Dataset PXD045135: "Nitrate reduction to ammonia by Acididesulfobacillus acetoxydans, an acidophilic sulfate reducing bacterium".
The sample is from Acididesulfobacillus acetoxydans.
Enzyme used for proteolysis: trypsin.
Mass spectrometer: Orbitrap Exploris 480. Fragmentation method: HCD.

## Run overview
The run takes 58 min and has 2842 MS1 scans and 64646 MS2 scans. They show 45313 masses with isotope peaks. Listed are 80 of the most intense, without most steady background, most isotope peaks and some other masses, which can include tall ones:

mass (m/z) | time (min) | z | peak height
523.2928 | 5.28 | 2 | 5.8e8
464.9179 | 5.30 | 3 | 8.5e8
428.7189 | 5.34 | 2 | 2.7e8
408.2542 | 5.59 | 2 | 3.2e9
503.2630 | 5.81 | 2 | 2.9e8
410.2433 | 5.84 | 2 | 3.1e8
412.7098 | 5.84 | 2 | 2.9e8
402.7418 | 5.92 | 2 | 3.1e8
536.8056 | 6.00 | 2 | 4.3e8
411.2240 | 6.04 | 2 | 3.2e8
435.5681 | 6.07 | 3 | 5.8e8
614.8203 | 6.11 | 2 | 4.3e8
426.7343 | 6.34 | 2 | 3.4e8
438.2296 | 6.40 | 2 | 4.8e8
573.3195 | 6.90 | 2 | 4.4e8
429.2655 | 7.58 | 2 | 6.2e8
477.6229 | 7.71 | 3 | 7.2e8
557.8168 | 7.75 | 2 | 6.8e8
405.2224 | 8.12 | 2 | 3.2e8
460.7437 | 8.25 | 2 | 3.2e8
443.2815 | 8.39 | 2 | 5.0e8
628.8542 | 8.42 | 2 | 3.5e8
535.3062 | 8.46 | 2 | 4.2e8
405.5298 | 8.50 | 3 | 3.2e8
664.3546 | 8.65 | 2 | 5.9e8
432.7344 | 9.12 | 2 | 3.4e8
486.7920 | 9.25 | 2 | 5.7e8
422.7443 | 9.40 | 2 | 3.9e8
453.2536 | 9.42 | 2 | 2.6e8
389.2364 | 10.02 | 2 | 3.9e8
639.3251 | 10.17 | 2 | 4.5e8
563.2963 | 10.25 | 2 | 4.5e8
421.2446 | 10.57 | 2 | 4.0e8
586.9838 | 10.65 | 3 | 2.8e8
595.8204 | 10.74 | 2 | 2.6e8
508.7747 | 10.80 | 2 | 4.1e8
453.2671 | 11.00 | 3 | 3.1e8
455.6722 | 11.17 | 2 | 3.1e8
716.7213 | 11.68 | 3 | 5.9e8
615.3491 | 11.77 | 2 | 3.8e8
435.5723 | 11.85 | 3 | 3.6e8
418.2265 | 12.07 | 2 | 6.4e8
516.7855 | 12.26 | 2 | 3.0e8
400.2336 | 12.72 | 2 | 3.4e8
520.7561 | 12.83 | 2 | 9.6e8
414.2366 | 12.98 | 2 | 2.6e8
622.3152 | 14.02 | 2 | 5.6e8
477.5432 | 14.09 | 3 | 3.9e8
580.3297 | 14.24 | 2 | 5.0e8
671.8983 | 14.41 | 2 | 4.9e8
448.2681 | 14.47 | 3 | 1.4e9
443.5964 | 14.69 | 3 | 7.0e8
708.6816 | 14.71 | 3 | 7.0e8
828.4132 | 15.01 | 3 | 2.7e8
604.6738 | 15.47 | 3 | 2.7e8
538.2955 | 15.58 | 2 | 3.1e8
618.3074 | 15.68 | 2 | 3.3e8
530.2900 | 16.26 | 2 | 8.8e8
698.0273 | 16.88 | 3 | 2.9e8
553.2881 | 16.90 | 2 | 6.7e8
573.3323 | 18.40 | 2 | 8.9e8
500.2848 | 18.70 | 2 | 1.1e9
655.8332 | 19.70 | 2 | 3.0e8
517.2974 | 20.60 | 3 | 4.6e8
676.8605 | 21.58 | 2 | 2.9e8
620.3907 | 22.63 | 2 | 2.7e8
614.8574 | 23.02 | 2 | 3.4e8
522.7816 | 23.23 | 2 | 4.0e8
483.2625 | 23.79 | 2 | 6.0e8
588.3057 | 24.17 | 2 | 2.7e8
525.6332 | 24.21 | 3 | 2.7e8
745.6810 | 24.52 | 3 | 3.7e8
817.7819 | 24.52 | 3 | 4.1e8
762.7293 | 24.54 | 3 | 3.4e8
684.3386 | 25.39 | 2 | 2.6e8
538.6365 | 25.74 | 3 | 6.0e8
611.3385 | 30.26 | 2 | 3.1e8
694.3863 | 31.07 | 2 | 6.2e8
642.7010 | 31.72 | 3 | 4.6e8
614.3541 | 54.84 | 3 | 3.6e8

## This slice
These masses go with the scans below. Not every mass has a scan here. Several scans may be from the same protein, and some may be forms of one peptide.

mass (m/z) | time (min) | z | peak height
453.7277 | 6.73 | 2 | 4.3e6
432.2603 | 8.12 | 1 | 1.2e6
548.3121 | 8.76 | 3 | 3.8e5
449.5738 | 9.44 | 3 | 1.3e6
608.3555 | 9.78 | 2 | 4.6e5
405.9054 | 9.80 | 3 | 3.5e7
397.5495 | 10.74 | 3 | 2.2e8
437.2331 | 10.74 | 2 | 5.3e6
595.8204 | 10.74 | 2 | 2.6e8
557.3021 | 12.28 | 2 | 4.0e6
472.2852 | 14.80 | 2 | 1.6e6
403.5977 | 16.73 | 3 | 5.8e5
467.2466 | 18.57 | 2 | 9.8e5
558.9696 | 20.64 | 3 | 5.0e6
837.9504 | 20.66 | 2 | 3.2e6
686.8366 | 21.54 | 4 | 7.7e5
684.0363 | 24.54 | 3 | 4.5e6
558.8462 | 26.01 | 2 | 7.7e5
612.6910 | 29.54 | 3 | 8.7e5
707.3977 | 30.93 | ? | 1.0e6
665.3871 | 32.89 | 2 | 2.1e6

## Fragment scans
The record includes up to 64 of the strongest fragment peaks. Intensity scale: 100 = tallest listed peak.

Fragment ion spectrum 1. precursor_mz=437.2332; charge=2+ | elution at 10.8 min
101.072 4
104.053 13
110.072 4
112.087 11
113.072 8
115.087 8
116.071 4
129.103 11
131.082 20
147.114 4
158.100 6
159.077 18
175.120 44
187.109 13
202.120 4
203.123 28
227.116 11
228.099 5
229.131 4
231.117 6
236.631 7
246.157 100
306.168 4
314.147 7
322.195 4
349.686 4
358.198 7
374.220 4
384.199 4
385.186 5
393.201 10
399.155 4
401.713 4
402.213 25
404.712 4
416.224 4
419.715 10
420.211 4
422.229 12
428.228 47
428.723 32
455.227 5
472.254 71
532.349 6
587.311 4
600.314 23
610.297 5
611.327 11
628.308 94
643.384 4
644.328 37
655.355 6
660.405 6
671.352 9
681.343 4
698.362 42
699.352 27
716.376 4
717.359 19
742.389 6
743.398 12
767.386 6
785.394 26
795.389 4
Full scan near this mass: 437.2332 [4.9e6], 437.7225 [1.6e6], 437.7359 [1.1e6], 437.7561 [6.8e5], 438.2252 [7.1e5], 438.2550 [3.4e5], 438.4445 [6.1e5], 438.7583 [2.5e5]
Best candidate: ASSRPEAR
Probability: 0.95
What each peak is: y2 = 246.16 | b6 = 628.31 | y4 = 472.25 | precursor-H2O++ = 428.23 | y1 = 175.12 | y6-NH3 = 698.36 | precursor-NH3++ = 428.72 | b7 = 699.35 | y7-NH3 = 785.39 | b4 = 402.21 | a6 = 600.31 | a2 = 131.08 | b2 = 159.08 | y5-NH3 = 611.33 | R-NH3 immonium = 112.09 | y7-NH3++ = 393.20 | a7 = 671.35 | y4++ = 236.63 | y6++ = 358.20 | y4-NH3 = 455.23 | b3-H2O = 228.10 | b4-NH3 = 385.19 | b6-H2O = 610.30 | y2-NH3 = 229.13 | y7++ = 401.71 | y6-NH3++ = 349.69 | b4-H2O = 384.20 | y5-NH3++ = 306.17 | a4 = 374.22

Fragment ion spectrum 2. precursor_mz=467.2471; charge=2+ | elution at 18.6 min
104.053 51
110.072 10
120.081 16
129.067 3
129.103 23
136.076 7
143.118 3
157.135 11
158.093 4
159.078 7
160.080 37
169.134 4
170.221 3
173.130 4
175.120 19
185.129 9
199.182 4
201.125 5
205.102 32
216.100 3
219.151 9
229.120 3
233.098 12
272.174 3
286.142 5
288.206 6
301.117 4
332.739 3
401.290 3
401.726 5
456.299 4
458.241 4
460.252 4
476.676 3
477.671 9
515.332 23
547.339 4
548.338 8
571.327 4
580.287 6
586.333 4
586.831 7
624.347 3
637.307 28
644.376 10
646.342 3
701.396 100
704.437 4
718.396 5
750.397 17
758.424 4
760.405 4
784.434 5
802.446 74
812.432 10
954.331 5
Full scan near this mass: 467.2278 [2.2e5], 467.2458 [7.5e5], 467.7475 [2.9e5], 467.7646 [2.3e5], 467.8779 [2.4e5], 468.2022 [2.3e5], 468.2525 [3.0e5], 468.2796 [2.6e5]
Best candidate: MTGENLLR
Probability: 0.99
What each peak is: y6 = 701.40 | y7 = 802.45 | M immonium = 104.05 | a2 = 205.10 | y4 = 515.33 | y1 = 175.12 | b2 = 233.10 | y5 = 644.38 | internal TG = 159.08 | y2 = 288.21 | y7++ = 401.73 | y7-H2O = 784.43 | precursor-H2O++ = 458.24 | y1-NH3 = 158.09 | internal GEN = 301.12 | y3 = 401.29

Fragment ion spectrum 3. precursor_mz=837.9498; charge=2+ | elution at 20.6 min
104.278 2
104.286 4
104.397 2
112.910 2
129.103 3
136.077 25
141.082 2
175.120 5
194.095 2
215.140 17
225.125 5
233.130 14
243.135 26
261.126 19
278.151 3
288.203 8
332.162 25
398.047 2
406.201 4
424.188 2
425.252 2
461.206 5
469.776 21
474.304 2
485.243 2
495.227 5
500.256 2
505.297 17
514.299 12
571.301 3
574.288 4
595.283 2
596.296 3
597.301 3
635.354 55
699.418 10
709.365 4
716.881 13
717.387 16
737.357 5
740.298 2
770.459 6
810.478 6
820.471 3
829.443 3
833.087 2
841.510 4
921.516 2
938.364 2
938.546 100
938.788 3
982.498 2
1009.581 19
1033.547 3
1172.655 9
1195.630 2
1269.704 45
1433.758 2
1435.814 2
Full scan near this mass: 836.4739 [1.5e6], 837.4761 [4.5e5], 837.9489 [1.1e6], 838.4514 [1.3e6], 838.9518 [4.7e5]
Best candidate: ELYPYAPAAGKPELR
Probability: 0.99
What each peak is: y9 = 938.55 | y12++ = 635.35 | y12 = 1269.70 | b2 = 243.14 | Y immonium = 136.08 | internal PYA = 332.16 | y9++ = 469.78 | y10 = 1009.58 | internal YP = 261.13 | a2 = 215.14 | y10++ = 505.30 | y13++ 13C = 717.39 | internal YP-CO = 233.13 | y13++ = 716.88 | y4 = 514.30 | y6 = 699.42 | y11 = 1172.66 | y2 = 288.20 | y7 = 770.46 | internal YPYA = 495.23 | b6 = 737.36 | b2-H2O = 225.13 | y1 = 175.12 | b3 = 406.20 | precursor-NH3++ = 829.44 | b4-H2O = 485.24 | y9-NH3 = 921.52 | internal PYAPA = 500.26 | internal PAAGK = 425.25 | internal YPY = 424.19

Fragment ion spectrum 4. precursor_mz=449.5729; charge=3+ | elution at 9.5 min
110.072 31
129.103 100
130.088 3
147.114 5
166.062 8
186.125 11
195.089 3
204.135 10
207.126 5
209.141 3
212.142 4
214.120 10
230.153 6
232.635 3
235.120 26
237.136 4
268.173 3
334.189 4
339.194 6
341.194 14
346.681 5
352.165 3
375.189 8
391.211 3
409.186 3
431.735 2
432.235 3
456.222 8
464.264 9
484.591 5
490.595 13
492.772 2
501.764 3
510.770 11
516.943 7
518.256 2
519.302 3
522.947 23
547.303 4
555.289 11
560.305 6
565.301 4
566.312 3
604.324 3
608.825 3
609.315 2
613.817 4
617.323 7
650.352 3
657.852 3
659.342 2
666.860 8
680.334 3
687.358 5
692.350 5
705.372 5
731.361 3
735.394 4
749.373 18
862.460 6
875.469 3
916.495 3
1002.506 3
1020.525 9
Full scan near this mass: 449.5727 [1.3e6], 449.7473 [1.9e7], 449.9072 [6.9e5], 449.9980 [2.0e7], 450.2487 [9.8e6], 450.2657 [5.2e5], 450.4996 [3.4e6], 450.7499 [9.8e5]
Best candidate: no reliable match
Part of the spectrum fits: TKPHVNVGTIGHVDHGK [z=4] - y1 = 147.11 | y2 = 204.14 | y3 = 341.19 | y4 = 456.22 | b4 = 464.26 | y5 = 555.29 | y6 = 692.35 | y7 = 749.37 | y10 = 1020.53

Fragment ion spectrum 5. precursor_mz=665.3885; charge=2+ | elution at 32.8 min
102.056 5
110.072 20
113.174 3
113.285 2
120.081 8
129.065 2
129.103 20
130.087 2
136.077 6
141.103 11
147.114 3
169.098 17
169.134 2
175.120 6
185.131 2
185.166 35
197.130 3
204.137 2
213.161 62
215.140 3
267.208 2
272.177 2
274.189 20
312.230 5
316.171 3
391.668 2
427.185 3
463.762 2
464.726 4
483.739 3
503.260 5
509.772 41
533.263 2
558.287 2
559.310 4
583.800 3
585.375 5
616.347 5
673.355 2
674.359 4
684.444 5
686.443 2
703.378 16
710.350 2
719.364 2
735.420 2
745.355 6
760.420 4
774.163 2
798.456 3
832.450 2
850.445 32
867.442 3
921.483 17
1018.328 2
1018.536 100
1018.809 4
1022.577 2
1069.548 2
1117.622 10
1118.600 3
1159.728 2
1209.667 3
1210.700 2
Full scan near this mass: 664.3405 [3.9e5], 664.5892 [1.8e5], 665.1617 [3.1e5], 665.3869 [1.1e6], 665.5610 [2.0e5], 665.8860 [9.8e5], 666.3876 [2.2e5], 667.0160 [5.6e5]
Best candidate: VLVPAFSLNDVR
Probability: 0.90
What each peak is: y9 = 1018.54 | b2 = 213.16 | y9++ = 509.77 | a2 = 185.17 | y7 = 850.45 | y2 = 274.19 | internal PA = 169.10 | y8 = 921.48 | y6 = 703.38 | internal PA-CO = 141.10 | F immonium = 120.08 | y1 = 175.12 | y5 = 616.35 | b3 = 312.23 | y4 = 503.26 | y10++ = 559.31 | internal VP = 197.13 | internal VP-CO = 169.13

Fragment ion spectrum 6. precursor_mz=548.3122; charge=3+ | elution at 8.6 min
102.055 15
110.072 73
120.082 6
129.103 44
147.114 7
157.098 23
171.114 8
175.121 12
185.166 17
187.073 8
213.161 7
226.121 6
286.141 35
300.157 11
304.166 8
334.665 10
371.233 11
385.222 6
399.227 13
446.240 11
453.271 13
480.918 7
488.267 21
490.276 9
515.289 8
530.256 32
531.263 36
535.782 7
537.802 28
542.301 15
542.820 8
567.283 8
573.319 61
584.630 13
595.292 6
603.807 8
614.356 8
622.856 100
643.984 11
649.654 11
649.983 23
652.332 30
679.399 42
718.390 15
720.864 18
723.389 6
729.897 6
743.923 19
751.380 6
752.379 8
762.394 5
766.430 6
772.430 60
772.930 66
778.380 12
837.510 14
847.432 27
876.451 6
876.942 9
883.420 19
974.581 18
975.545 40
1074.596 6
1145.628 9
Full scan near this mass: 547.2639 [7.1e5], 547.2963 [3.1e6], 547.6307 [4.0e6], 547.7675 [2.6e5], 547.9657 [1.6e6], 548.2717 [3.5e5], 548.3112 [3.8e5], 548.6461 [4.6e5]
Best candidate: VGEIVAVKEGSKSSPR
Probability: 0.99
What each peak is: y12++ = 622.86 | y15++ 13C = 772.93 | y11++ = 573.32 | y15++ = 772.43 | a2 = 129.10 | y13++ = 679.40 | b3 = 286.14 | y10++ = 537.80 | y8 = 847.43 | b2 = 157.10 | y9++ = 488.27 | y14++ = 743.92 | internal IV-CO = 185.17 | y7 = 718.39 | E immonium = 102.06 | b4 = 399.23 | y13+++ = 453.27 | y1 = 175.12 | a4 = 371.23 | y4 = 446.24 | internal GEI = 300.16 | y11 = 1145.63 | internal GE = 187.07 | internal VA = 171.11 | y15+++ = 515.29 | internal IV = 213.16 | y10 = 1074.60

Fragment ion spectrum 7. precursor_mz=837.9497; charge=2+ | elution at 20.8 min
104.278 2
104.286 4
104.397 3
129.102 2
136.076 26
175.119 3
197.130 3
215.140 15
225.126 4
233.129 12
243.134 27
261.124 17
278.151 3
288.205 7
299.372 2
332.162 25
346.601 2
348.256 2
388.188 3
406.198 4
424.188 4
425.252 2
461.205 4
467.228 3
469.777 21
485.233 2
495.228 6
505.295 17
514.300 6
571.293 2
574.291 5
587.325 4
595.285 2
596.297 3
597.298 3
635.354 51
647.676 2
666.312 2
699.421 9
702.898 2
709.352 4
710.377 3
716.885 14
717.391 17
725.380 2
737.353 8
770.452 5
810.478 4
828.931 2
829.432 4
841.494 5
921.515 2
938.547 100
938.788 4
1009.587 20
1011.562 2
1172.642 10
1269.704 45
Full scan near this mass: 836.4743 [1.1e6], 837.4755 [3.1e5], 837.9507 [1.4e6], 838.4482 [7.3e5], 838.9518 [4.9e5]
The same precursor as scan 3 and at about the same time. Shared peaks include that scan's y9, y9++, y10, y10++, y11, y12, y12++ and y13++.
Best candidate: ELYPYAPAAGKPELR
Probability: 0.99
What each peak is: y9 = 938.55 | y12++ = 635.35 | y12 = 1269.70 | b2 = 243.13 | Y immonium = 136.08 | internal PYA = 332.16 | y9++ = 469.78 | y10 = 1009.59 | internal YP = 261.12 | y13++ 13C = 717.39 | y10++ = 505.30 | a2 = 215.14 | y13++ = 716.89 | internal YP-CO = 233.13 | y11 = 1172.64 | y6 = 699.42 | b6 = 737.35 | y2 = 288.21 | y4 = 514.30 | internal YPYA = 495.23 | y7 = 770.45 | y8 = 841.49 | b2-H2O = 225.13 | internal YPY = 424.19 | b3 = 406.20 | precursor-NH3++ = 829.43 | b3-H2O = 388.19 | y1 = 175.12 | y9-NH3 = 921.52 | b5 = 666.31 | internal PYAPAA = 571.29 | internal PAAGK = 425.25

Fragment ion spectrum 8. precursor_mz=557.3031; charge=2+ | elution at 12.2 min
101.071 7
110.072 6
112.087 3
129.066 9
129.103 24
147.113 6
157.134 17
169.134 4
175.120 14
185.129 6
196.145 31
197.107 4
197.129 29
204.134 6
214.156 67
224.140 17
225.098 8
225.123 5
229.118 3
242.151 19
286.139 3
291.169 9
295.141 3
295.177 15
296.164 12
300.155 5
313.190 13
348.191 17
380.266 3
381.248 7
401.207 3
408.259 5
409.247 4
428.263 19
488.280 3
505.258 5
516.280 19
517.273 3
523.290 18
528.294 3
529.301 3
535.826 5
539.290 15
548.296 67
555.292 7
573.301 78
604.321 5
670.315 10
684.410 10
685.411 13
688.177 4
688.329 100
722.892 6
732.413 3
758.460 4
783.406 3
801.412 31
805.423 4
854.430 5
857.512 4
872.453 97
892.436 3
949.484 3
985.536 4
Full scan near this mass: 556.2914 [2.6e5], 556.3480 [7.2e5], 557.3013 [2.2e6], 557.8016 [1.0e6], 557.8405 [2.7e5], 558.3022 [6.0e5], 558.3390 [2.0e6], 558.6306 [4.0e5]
Best candidate: QIAIDGPAGSGK
Probability: 0.99
What each peak is: y8 = 688.33 | y10 = 872.45 | y7 = 573.30 | precursor-H2O++ = 548.30 | a2 = 214.16 | y9 = 801.41 | y1-H2O = 129.10 | y6 = 516.28 | b2 = 242.15 | b5-H2O = 523.29 | b2-H2O = 224.14 | y4 = 348.19 | internal IA-CO = 157.13 | b3-H2O = 295.18 | b3 = 313.19 | b3-NH3 = 296.16 | y8-H2O = 670.32 | y3 = 291.17 | internal AG = 129.07 | a1 = 101.07 | y7-H2O = 555.29 | y2 = 204.13 | y1 = 147.11 | internal IA = 185.13 | y10-H2O = 854.43 | internal AID = 300.16 | b4-H2O = 408.26 | b2-NH3 = 225.12 | b4-NH3 = 409.25 | y11 = 985.54 | b9-H2O = 805.42 | b11-H2O = 949.48 | internal ID = 229.12 | internal IDG = 286.14 | y9-H2O = 783.41 | y9++ = 401.21

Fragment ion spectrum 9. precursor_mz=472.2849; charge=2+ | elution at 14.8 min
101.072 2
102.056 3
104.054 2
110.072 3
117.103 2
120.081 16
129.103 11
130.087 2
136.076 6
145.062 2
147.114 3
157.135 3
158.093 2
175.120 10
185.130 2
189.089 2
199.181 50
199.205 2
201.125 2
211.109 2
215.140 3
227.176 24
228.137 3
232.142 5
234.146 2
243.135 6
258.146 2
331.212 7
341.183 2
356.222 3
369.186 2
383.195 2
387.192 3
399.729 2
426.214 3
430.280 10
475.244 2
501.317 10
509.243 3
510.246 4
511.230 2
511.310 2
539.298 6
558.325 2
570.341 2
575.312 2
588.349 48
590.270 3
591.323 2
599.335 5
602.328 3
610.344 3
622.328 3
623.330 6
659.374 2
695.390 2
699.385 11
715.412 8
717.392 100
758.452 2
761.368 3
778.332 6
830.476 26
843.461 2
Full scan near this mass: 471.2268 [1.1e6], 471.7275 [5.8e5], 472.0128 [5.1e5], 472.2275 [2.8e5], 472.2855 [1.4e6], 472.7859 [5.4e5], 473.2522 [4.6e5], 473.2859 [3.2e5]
Best candidate: ILESAVVGR
Probability: 0.99
What each peak is: y7 = 717.39 | a2 = 199.18 | y6 = 588.35 | y8 = 830.48 | b2 = 227.18 | y7-H2O = 699.39 | y1 = 175.12 | y5 = 501.32 | y4 = 430.28 | y3 = 331.21 | internal LE = 243.14 | y2 = 232.14 | b3 = 356.22 | E immonium = 102.06 | internal ESAV = 387.19 | internal LE-CO = 215.14 | y1-NH3 = 158.09 | internal SAV = 258.15 | y6-H2O = 570.34
Probably co-isolated: RPDGIVGMDYHR [z=3] - b4 = 426.21 | y3 = 475.24 | b5 = 539.30 | y4 = 590.27 | b7 = 695.39 | y6 = 778.33

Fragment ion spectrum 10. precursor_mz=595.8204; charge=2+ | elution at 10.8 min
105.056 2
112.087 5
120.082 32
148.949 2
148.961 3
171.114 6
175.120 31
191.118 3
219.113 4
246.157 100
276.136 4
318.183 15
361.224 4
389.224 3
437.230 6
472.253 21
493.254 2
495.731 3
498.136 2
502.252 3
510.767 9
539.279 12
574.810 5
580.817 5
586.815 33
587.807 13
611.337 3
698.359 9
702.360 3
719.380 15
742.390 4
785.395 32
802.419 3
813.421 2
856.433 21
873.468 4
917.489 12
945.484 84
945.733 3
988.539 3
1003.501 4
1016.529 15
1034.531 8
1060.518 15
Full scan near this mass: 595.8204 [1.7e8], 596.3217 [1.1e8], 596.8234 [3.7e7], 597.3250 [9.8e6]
Against scan 1, the neutral mass is about 317.17 Da heavier. The two peak together, so the shorter may have broken off the longer in the ion source. The peaks in common include scan 1's y1, y2 and y4. Shifted by that mass: that scan's b4 to 719.38 (b7 here), b6 to 945.48 (b9 here), b7 to 1016.53 (b10 here).
Best candidate: LGFASSRPEAR
Probability: 0.99
What each peak is: y2 = 246.16 | b9 = 945.48 | precursor-H2O++ = 586.82 | F immonium = 120.08 | y7-NH3 = 785.40 | y1 = 175.12 | y8-NH3 = 856.43 | y4 = 472.25 | b10 = 1016.53 | y10-NH3 = 1060.52 | b7 = 719.38 | b3 = 318.18 | y10++ = 539.28 | a9 = 917.49 | y9++ = 510.77 | y6-NH3 = 698.36 | y8++ = 437.23 | b2 = 171.11 | R-NH3 immonium = 112.09 | internal FA = 219.11 | a4 = 361.22 | y8 = 873.47 | y9-NH3 = 1003.50 | internal GFA = 276.14 | y9-NH3++ = 502.25 | y5-NH3 = 611.34 | y7 = 802.42 | b4 = 389.22 | b7-NH3 = 702.36 | internal FA-CO = 191.12

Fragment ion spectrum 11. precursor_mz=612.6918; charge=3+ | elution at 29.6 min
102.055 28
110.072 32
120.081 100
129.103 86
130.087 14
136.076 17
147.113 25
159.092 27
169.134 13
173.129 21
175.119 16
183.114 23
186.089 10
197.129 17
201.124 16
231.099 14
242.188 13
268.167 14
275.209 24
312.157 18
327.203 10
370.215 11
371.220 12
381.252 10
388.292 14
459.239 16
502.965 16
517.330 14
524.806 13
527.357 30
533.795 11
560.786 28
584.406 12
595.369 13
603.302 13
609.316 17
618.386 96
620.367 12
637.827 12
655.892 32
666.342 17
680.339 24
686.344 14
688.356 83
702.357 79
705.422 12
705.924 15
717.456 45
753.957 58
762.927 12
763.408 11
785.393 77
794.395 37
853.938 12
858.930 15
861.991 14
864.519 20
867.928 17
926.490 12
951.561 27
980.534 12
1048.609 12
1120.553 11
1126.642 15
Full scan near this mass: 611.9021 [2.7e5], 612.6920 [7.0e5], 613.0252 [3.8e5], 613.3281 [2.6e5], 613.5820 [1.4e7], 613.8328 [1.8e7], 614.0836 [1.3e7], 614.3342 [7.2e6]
Best candidate: LSEPVALDDAGKIPGLIK
Probability: 0.99
What each peak is: y1-H2O = 129.10 | y15++ = 753.96 | y13++ = 655.89 | y5 = 527.36 | E immonium = 102.06 | y1 = 147.11 | b2-H2O = 183.11 | a2 = 173.13 | b3-H2O = 312.16 | b2 = 201.12 | y14++ 13C = 705.92 | y11 = 1126.64 | y1-NH3 = 130.09 | y17++ = 861.99 | y2-H2O = 242.19 | y14++ = 705.42 | y12++ = 620.37
Probably co-isolated: TPKLDELEHGPWPSFVTEIKK [z=4] - y2 = 275.21 | b3 = 327.20 | y3 = 388.29 | y5 = 618.39 | y6 = 717.46 | y7 = 864.52 | b8 = 926.49 | y9 = 1048.61

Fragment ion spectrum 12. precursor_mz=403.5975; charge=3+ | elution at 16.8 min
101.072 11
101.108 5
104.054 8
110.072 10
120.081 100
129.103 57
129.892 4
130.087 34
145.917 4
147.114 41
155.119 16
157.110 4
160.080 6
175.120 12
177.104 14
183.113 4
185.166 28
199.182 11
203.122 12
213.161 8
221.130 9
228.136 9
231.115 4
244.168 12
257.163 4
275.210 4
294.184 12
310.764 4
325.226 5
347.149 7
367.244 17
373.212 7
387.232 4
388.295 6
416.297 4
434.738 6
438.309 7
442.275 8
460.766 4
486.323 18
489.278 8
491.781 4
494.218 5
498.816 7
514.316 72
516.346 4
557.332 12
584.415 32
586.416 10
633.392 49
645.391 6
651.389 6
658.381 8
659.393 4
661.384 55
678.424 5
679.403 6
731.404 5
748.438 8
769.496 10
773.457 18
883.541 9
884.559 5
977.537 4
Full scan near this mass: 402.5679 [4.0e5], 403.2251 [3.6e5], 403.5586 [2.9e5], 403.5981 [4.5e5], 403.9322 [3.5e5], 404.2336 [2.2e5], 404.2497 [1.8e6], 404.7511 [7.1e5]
Best candidate: VLLNGQPVKLK
Probability: 0.98
What each peak is: y1-H2O = 129.10 | y1 = 147.11 | y1-NH3 = 130.09 | y5 = 584.42 | a2 = 185.17 | Q immonium = 101.07 | y7 = 769.50 | y8 = 883.54 | b2 = 213.16 | y8++ = 442.28 | y9++ = 498.82 | internal PVKL = 438.31 | y3 = 388.30 | internal PVK = 325.23 | K immonium = 101.11

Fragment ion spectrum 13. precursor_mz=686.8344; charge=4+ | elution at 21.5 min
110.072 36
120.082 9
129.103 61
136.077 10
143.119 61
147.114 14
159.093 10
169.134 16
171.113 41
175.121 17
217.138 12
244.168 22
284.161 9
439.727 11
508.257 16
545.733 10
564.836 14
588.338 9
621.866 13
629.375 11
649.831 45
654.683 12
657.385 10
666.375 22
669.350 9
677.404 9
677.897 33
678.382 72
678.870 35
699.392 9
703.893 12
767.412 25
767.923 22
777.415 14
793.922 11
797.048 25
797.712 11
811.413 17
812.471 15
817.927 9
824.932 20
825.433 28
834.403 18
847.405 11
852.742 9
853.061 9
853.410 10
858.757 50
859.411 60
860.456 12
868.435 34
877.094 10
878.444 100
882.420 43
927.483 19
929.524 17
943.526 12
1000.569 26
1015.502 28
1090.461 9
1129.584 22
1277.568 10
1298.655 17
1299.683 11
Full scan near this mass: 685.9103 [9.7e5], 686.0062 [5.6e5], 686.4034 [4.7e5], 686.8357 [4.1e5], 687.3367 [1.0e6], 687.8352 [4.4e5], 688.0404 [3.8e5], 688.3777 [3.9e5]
Best candidate: VAGQNEEYHYALAPVSHPINYSER
Probability: 0.90
What each peak is: y7 = 878.44 | a2 = 143.12 | y22+++ = 858.76 | y11++ = 649.83 | y23+++ = 882.42 | b2 = 171.11 | H immonium = 110.07 | y8 = 1015.50 | y20+++ = 797.05 | y16++ = 927.48 | y11 = 1298.66 | y1 = 175.12 | y8++ = 508.26 | y14++ = 777.42 | y7++ = 439.73 | Y immonium = 136.08 | internal PVS = 284.16

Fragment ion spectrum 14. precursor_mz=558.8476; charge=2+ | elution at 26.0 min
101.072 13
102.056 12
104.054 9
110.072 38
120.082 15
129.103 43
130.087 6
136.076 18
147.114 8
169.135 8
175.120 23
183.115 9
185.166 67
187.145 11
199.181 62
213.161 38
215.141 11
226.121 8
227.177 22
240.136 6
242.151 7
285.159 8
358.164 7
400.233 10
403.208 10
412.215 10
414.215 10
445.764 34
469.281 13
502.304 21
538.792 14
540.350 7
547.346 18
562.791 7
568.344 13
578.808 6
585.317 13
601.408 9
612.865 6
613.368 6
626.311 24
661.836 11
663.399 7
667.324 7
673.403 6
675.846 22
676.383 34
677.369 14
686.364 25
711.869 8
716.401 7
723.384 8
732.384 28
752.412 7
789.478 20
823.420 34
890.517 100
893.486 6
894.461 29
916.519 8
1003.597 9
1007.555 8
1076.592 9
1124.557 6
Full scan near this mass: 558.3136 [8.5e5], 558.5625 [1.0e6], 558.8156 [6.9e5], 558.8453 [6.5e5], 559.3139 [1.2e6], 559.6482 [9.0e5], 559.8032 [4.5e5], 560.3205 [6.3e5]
Best candidate: IITLEKMLR
Probability: 0.99
What each peak is: y7 = 890.52 | a2 = 199.18 | y5 = 676.38 | y7++ = 445.76 | y1 = 175.12 | b2 = 227.18 | y8++ = 502.30 | y6 = 789.48 | y4 = 547.35 | E immonium = 102.06 | y8 = 1003.60 | M immonium = 104.05
Probably co-isolated: LAGGVAVIQVGAATETEMKEKK [z=4] - y1 = 147.11 | b3 = 242.15 | b6 = 469.28 | b7 = 568.34 | y7 = 893.49

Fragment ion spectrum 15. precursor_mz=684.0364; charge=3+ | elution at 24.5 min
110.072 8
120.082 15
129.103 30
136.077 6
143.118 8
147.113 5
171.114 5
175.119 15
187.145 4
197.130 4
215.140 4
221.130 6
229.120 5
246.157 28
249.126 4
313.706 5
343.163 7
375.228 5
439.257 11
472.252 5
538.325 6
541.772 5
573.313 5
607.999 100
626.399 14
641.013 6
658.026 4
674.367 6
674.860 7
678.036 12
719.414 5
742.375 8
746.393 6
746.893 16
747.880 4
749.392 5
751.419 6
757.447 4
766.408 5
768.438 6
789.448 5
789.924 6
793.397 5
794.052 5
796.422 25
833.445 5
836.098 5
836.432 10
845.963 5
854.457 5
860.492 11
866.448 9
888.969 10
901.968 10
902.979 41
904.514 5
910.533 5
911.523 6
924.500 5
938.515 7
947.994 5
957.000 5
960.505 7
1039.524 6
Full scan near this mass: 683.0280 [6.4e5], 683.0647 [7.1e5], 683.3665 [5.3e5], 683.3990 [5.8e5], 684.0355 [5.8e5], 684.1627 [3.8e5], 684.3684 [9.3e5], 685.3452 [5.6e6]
Compared with scan 10, this peptide measures about 859.46 Da heavier. The peaks in common include that scan's y1, y2 and y4.
Best candidate: LDNVVYRLGFASSRPEAR
Probability: 0.90
What each peak is: y16+++ = 608.00 | b16++ = 902.98 | y2 = 246.16 | y14-NH3++ = 796.42 | y13-NH3++ = 746.89 | y1 = 175.12 | F immonium = 120.08 | precursor-H2O+++ = 678.04 | b3 = 343.16 | y13-H2O++ = 746.39 | b14++ = 789.92 | Y immonium = 136.08 | y15-NH3++ = 845.96 | y4 = 472.25 | b2 = 229.12

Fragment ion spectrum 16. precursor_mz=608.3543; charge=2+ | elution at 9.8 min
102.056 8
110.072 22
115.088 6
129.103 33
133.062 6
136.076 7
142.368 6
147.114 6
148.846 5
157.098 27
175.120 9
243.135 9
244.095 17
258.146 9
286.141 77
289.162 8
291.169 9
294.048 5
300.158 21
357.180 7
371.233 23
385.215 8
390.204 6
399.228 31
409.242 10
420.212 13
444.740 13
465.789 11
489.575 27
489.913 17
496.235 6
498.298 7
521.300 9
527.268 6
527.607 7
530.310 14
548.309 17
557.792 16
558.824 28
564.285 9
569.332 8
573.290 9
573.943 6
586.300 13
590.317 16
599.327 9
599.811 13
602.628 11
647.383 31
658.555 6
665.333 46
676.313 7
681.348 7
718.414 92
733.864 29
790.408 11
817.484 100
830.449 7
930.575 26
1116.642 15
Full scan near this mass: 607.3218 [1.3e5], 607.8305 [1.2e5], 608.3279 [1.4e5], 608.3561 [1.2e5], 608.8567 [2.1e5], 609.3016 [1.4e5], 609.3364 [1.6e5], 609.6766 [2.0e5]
Compared with scan 6, the neutral mass is about 427.22 Da lighter. Shared peaks include scan 6's b2, b3 and b4. Shifted by that mass, divided by the ion's charge: that scan's y7 to 291.17 (y3 here), y8 to 420.21 (y4 here), y10 to 647.38 (y6 here), y11 to 718.41 (y7 here), y12++ to 409.24 (y8++ here).
Best candidate: VGEIVAVKEGSK
Probability: 0.99
What each peak is: y8 = 817.48 | y7 = 718.41 | b3 = 286.14 | a2 = 129.10 | y6 = 647.38 | b4 = 399.23 | y11++ = 558.82 | b2 = 157.10 | y9 = 930.58 | a4 = 371.23 | internal GEI = 300.16 | y5 = 548.31 | y11 = 1116.64 | y10++ = 530.31 | y4 = 420.21 | y9++ = 465.79 | y8++ = 409.24 | internal EI = 243.14 | a3 = 258.15 | y10-H2O++ = 521.30 | y3 = 291.17 | E immonium = 102.06 | b6 = 569.33 | b5 = 498.30 | y1 = 147.11

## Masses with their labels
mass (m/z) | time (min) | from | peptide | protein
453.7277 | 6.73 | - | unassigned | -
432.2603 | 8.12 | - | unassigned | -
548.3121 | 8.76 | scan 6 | VGEIVAVKEGSKSSPR | rpsD
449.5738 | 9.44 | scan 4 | unassigned | -
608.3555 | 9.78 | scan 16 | VGEIVAVKEGSK | rpsD
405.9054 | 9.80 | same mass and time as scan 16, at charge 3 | VGEIVAVKEGSK | rpsD
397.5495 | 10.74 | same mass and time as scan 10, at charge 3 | LGFASSRPEAR | rpsD
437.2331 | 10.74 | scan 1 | ASSRPEAR | rpsD
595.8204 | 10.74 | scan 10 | LGFASSRPEAR | rpsD
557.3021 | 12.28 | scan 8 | QIAIDGPAGSGK | cmk
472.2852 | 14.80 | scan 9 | ILESAVVGR | ABC transporter (A0A8S0XW73)
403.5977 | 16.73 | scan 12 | VLLNGQPVKLK | ABC transporter (A0A8S0XW73)
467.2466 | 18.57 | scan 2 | MTGENLLR | rpsD
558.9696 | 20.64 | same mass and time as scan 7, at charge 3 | ELYPYAPAAGKPELR | Aminotransferase class I and II (A0A8S0Y3K8)
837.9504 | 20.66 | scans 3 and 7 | ELYPYAPAAGKPELR | Aminotransferase class I and II (A0A8S0Y3K8)
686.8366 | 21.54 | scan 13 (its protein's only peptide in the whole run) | VAGQNEEYHYALAPVSHPINYSER | argR (rests on one peptide)
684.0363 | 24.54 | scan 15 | LDNVVYRLGFASSRPEAR | rpsD
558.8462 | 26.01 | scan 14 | IITLEKMLR | greA
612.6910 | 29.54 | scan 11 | LSEPVALDDAGKIPGLIK | Patatin/Phospholipase A2-related protein (A0A8S0XAY1)
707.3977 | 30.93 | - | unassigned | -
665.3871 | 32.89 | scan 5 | VLVPAFSLNDVR | Patatin/Phospholipase A2-related protein (A0A8S0XAY1)

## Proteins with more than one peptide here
- Scans 1, 2, 6, 10, 15 and 16: 6 peptides of Small ribosomal subunit protein uS4 (rpsD, A0A8S0XVB0). These scans cover residues 88-95, 101-118 and 142-157 of its 209 residues.
- Scans 5 and 11: 2 peptides of Patatin/Phospholipase A2-related protein (DEACI_1109, A0A8S0XAY1). These scans cover residues 112-123 and 263-280 of its 300 residues.
- Scans 9 and 12: 2 peptides of ABC transporter (DEACI_0957, A0A8S0XW73). These scans cover residues 311-321 and 488-496 of its 496 residues.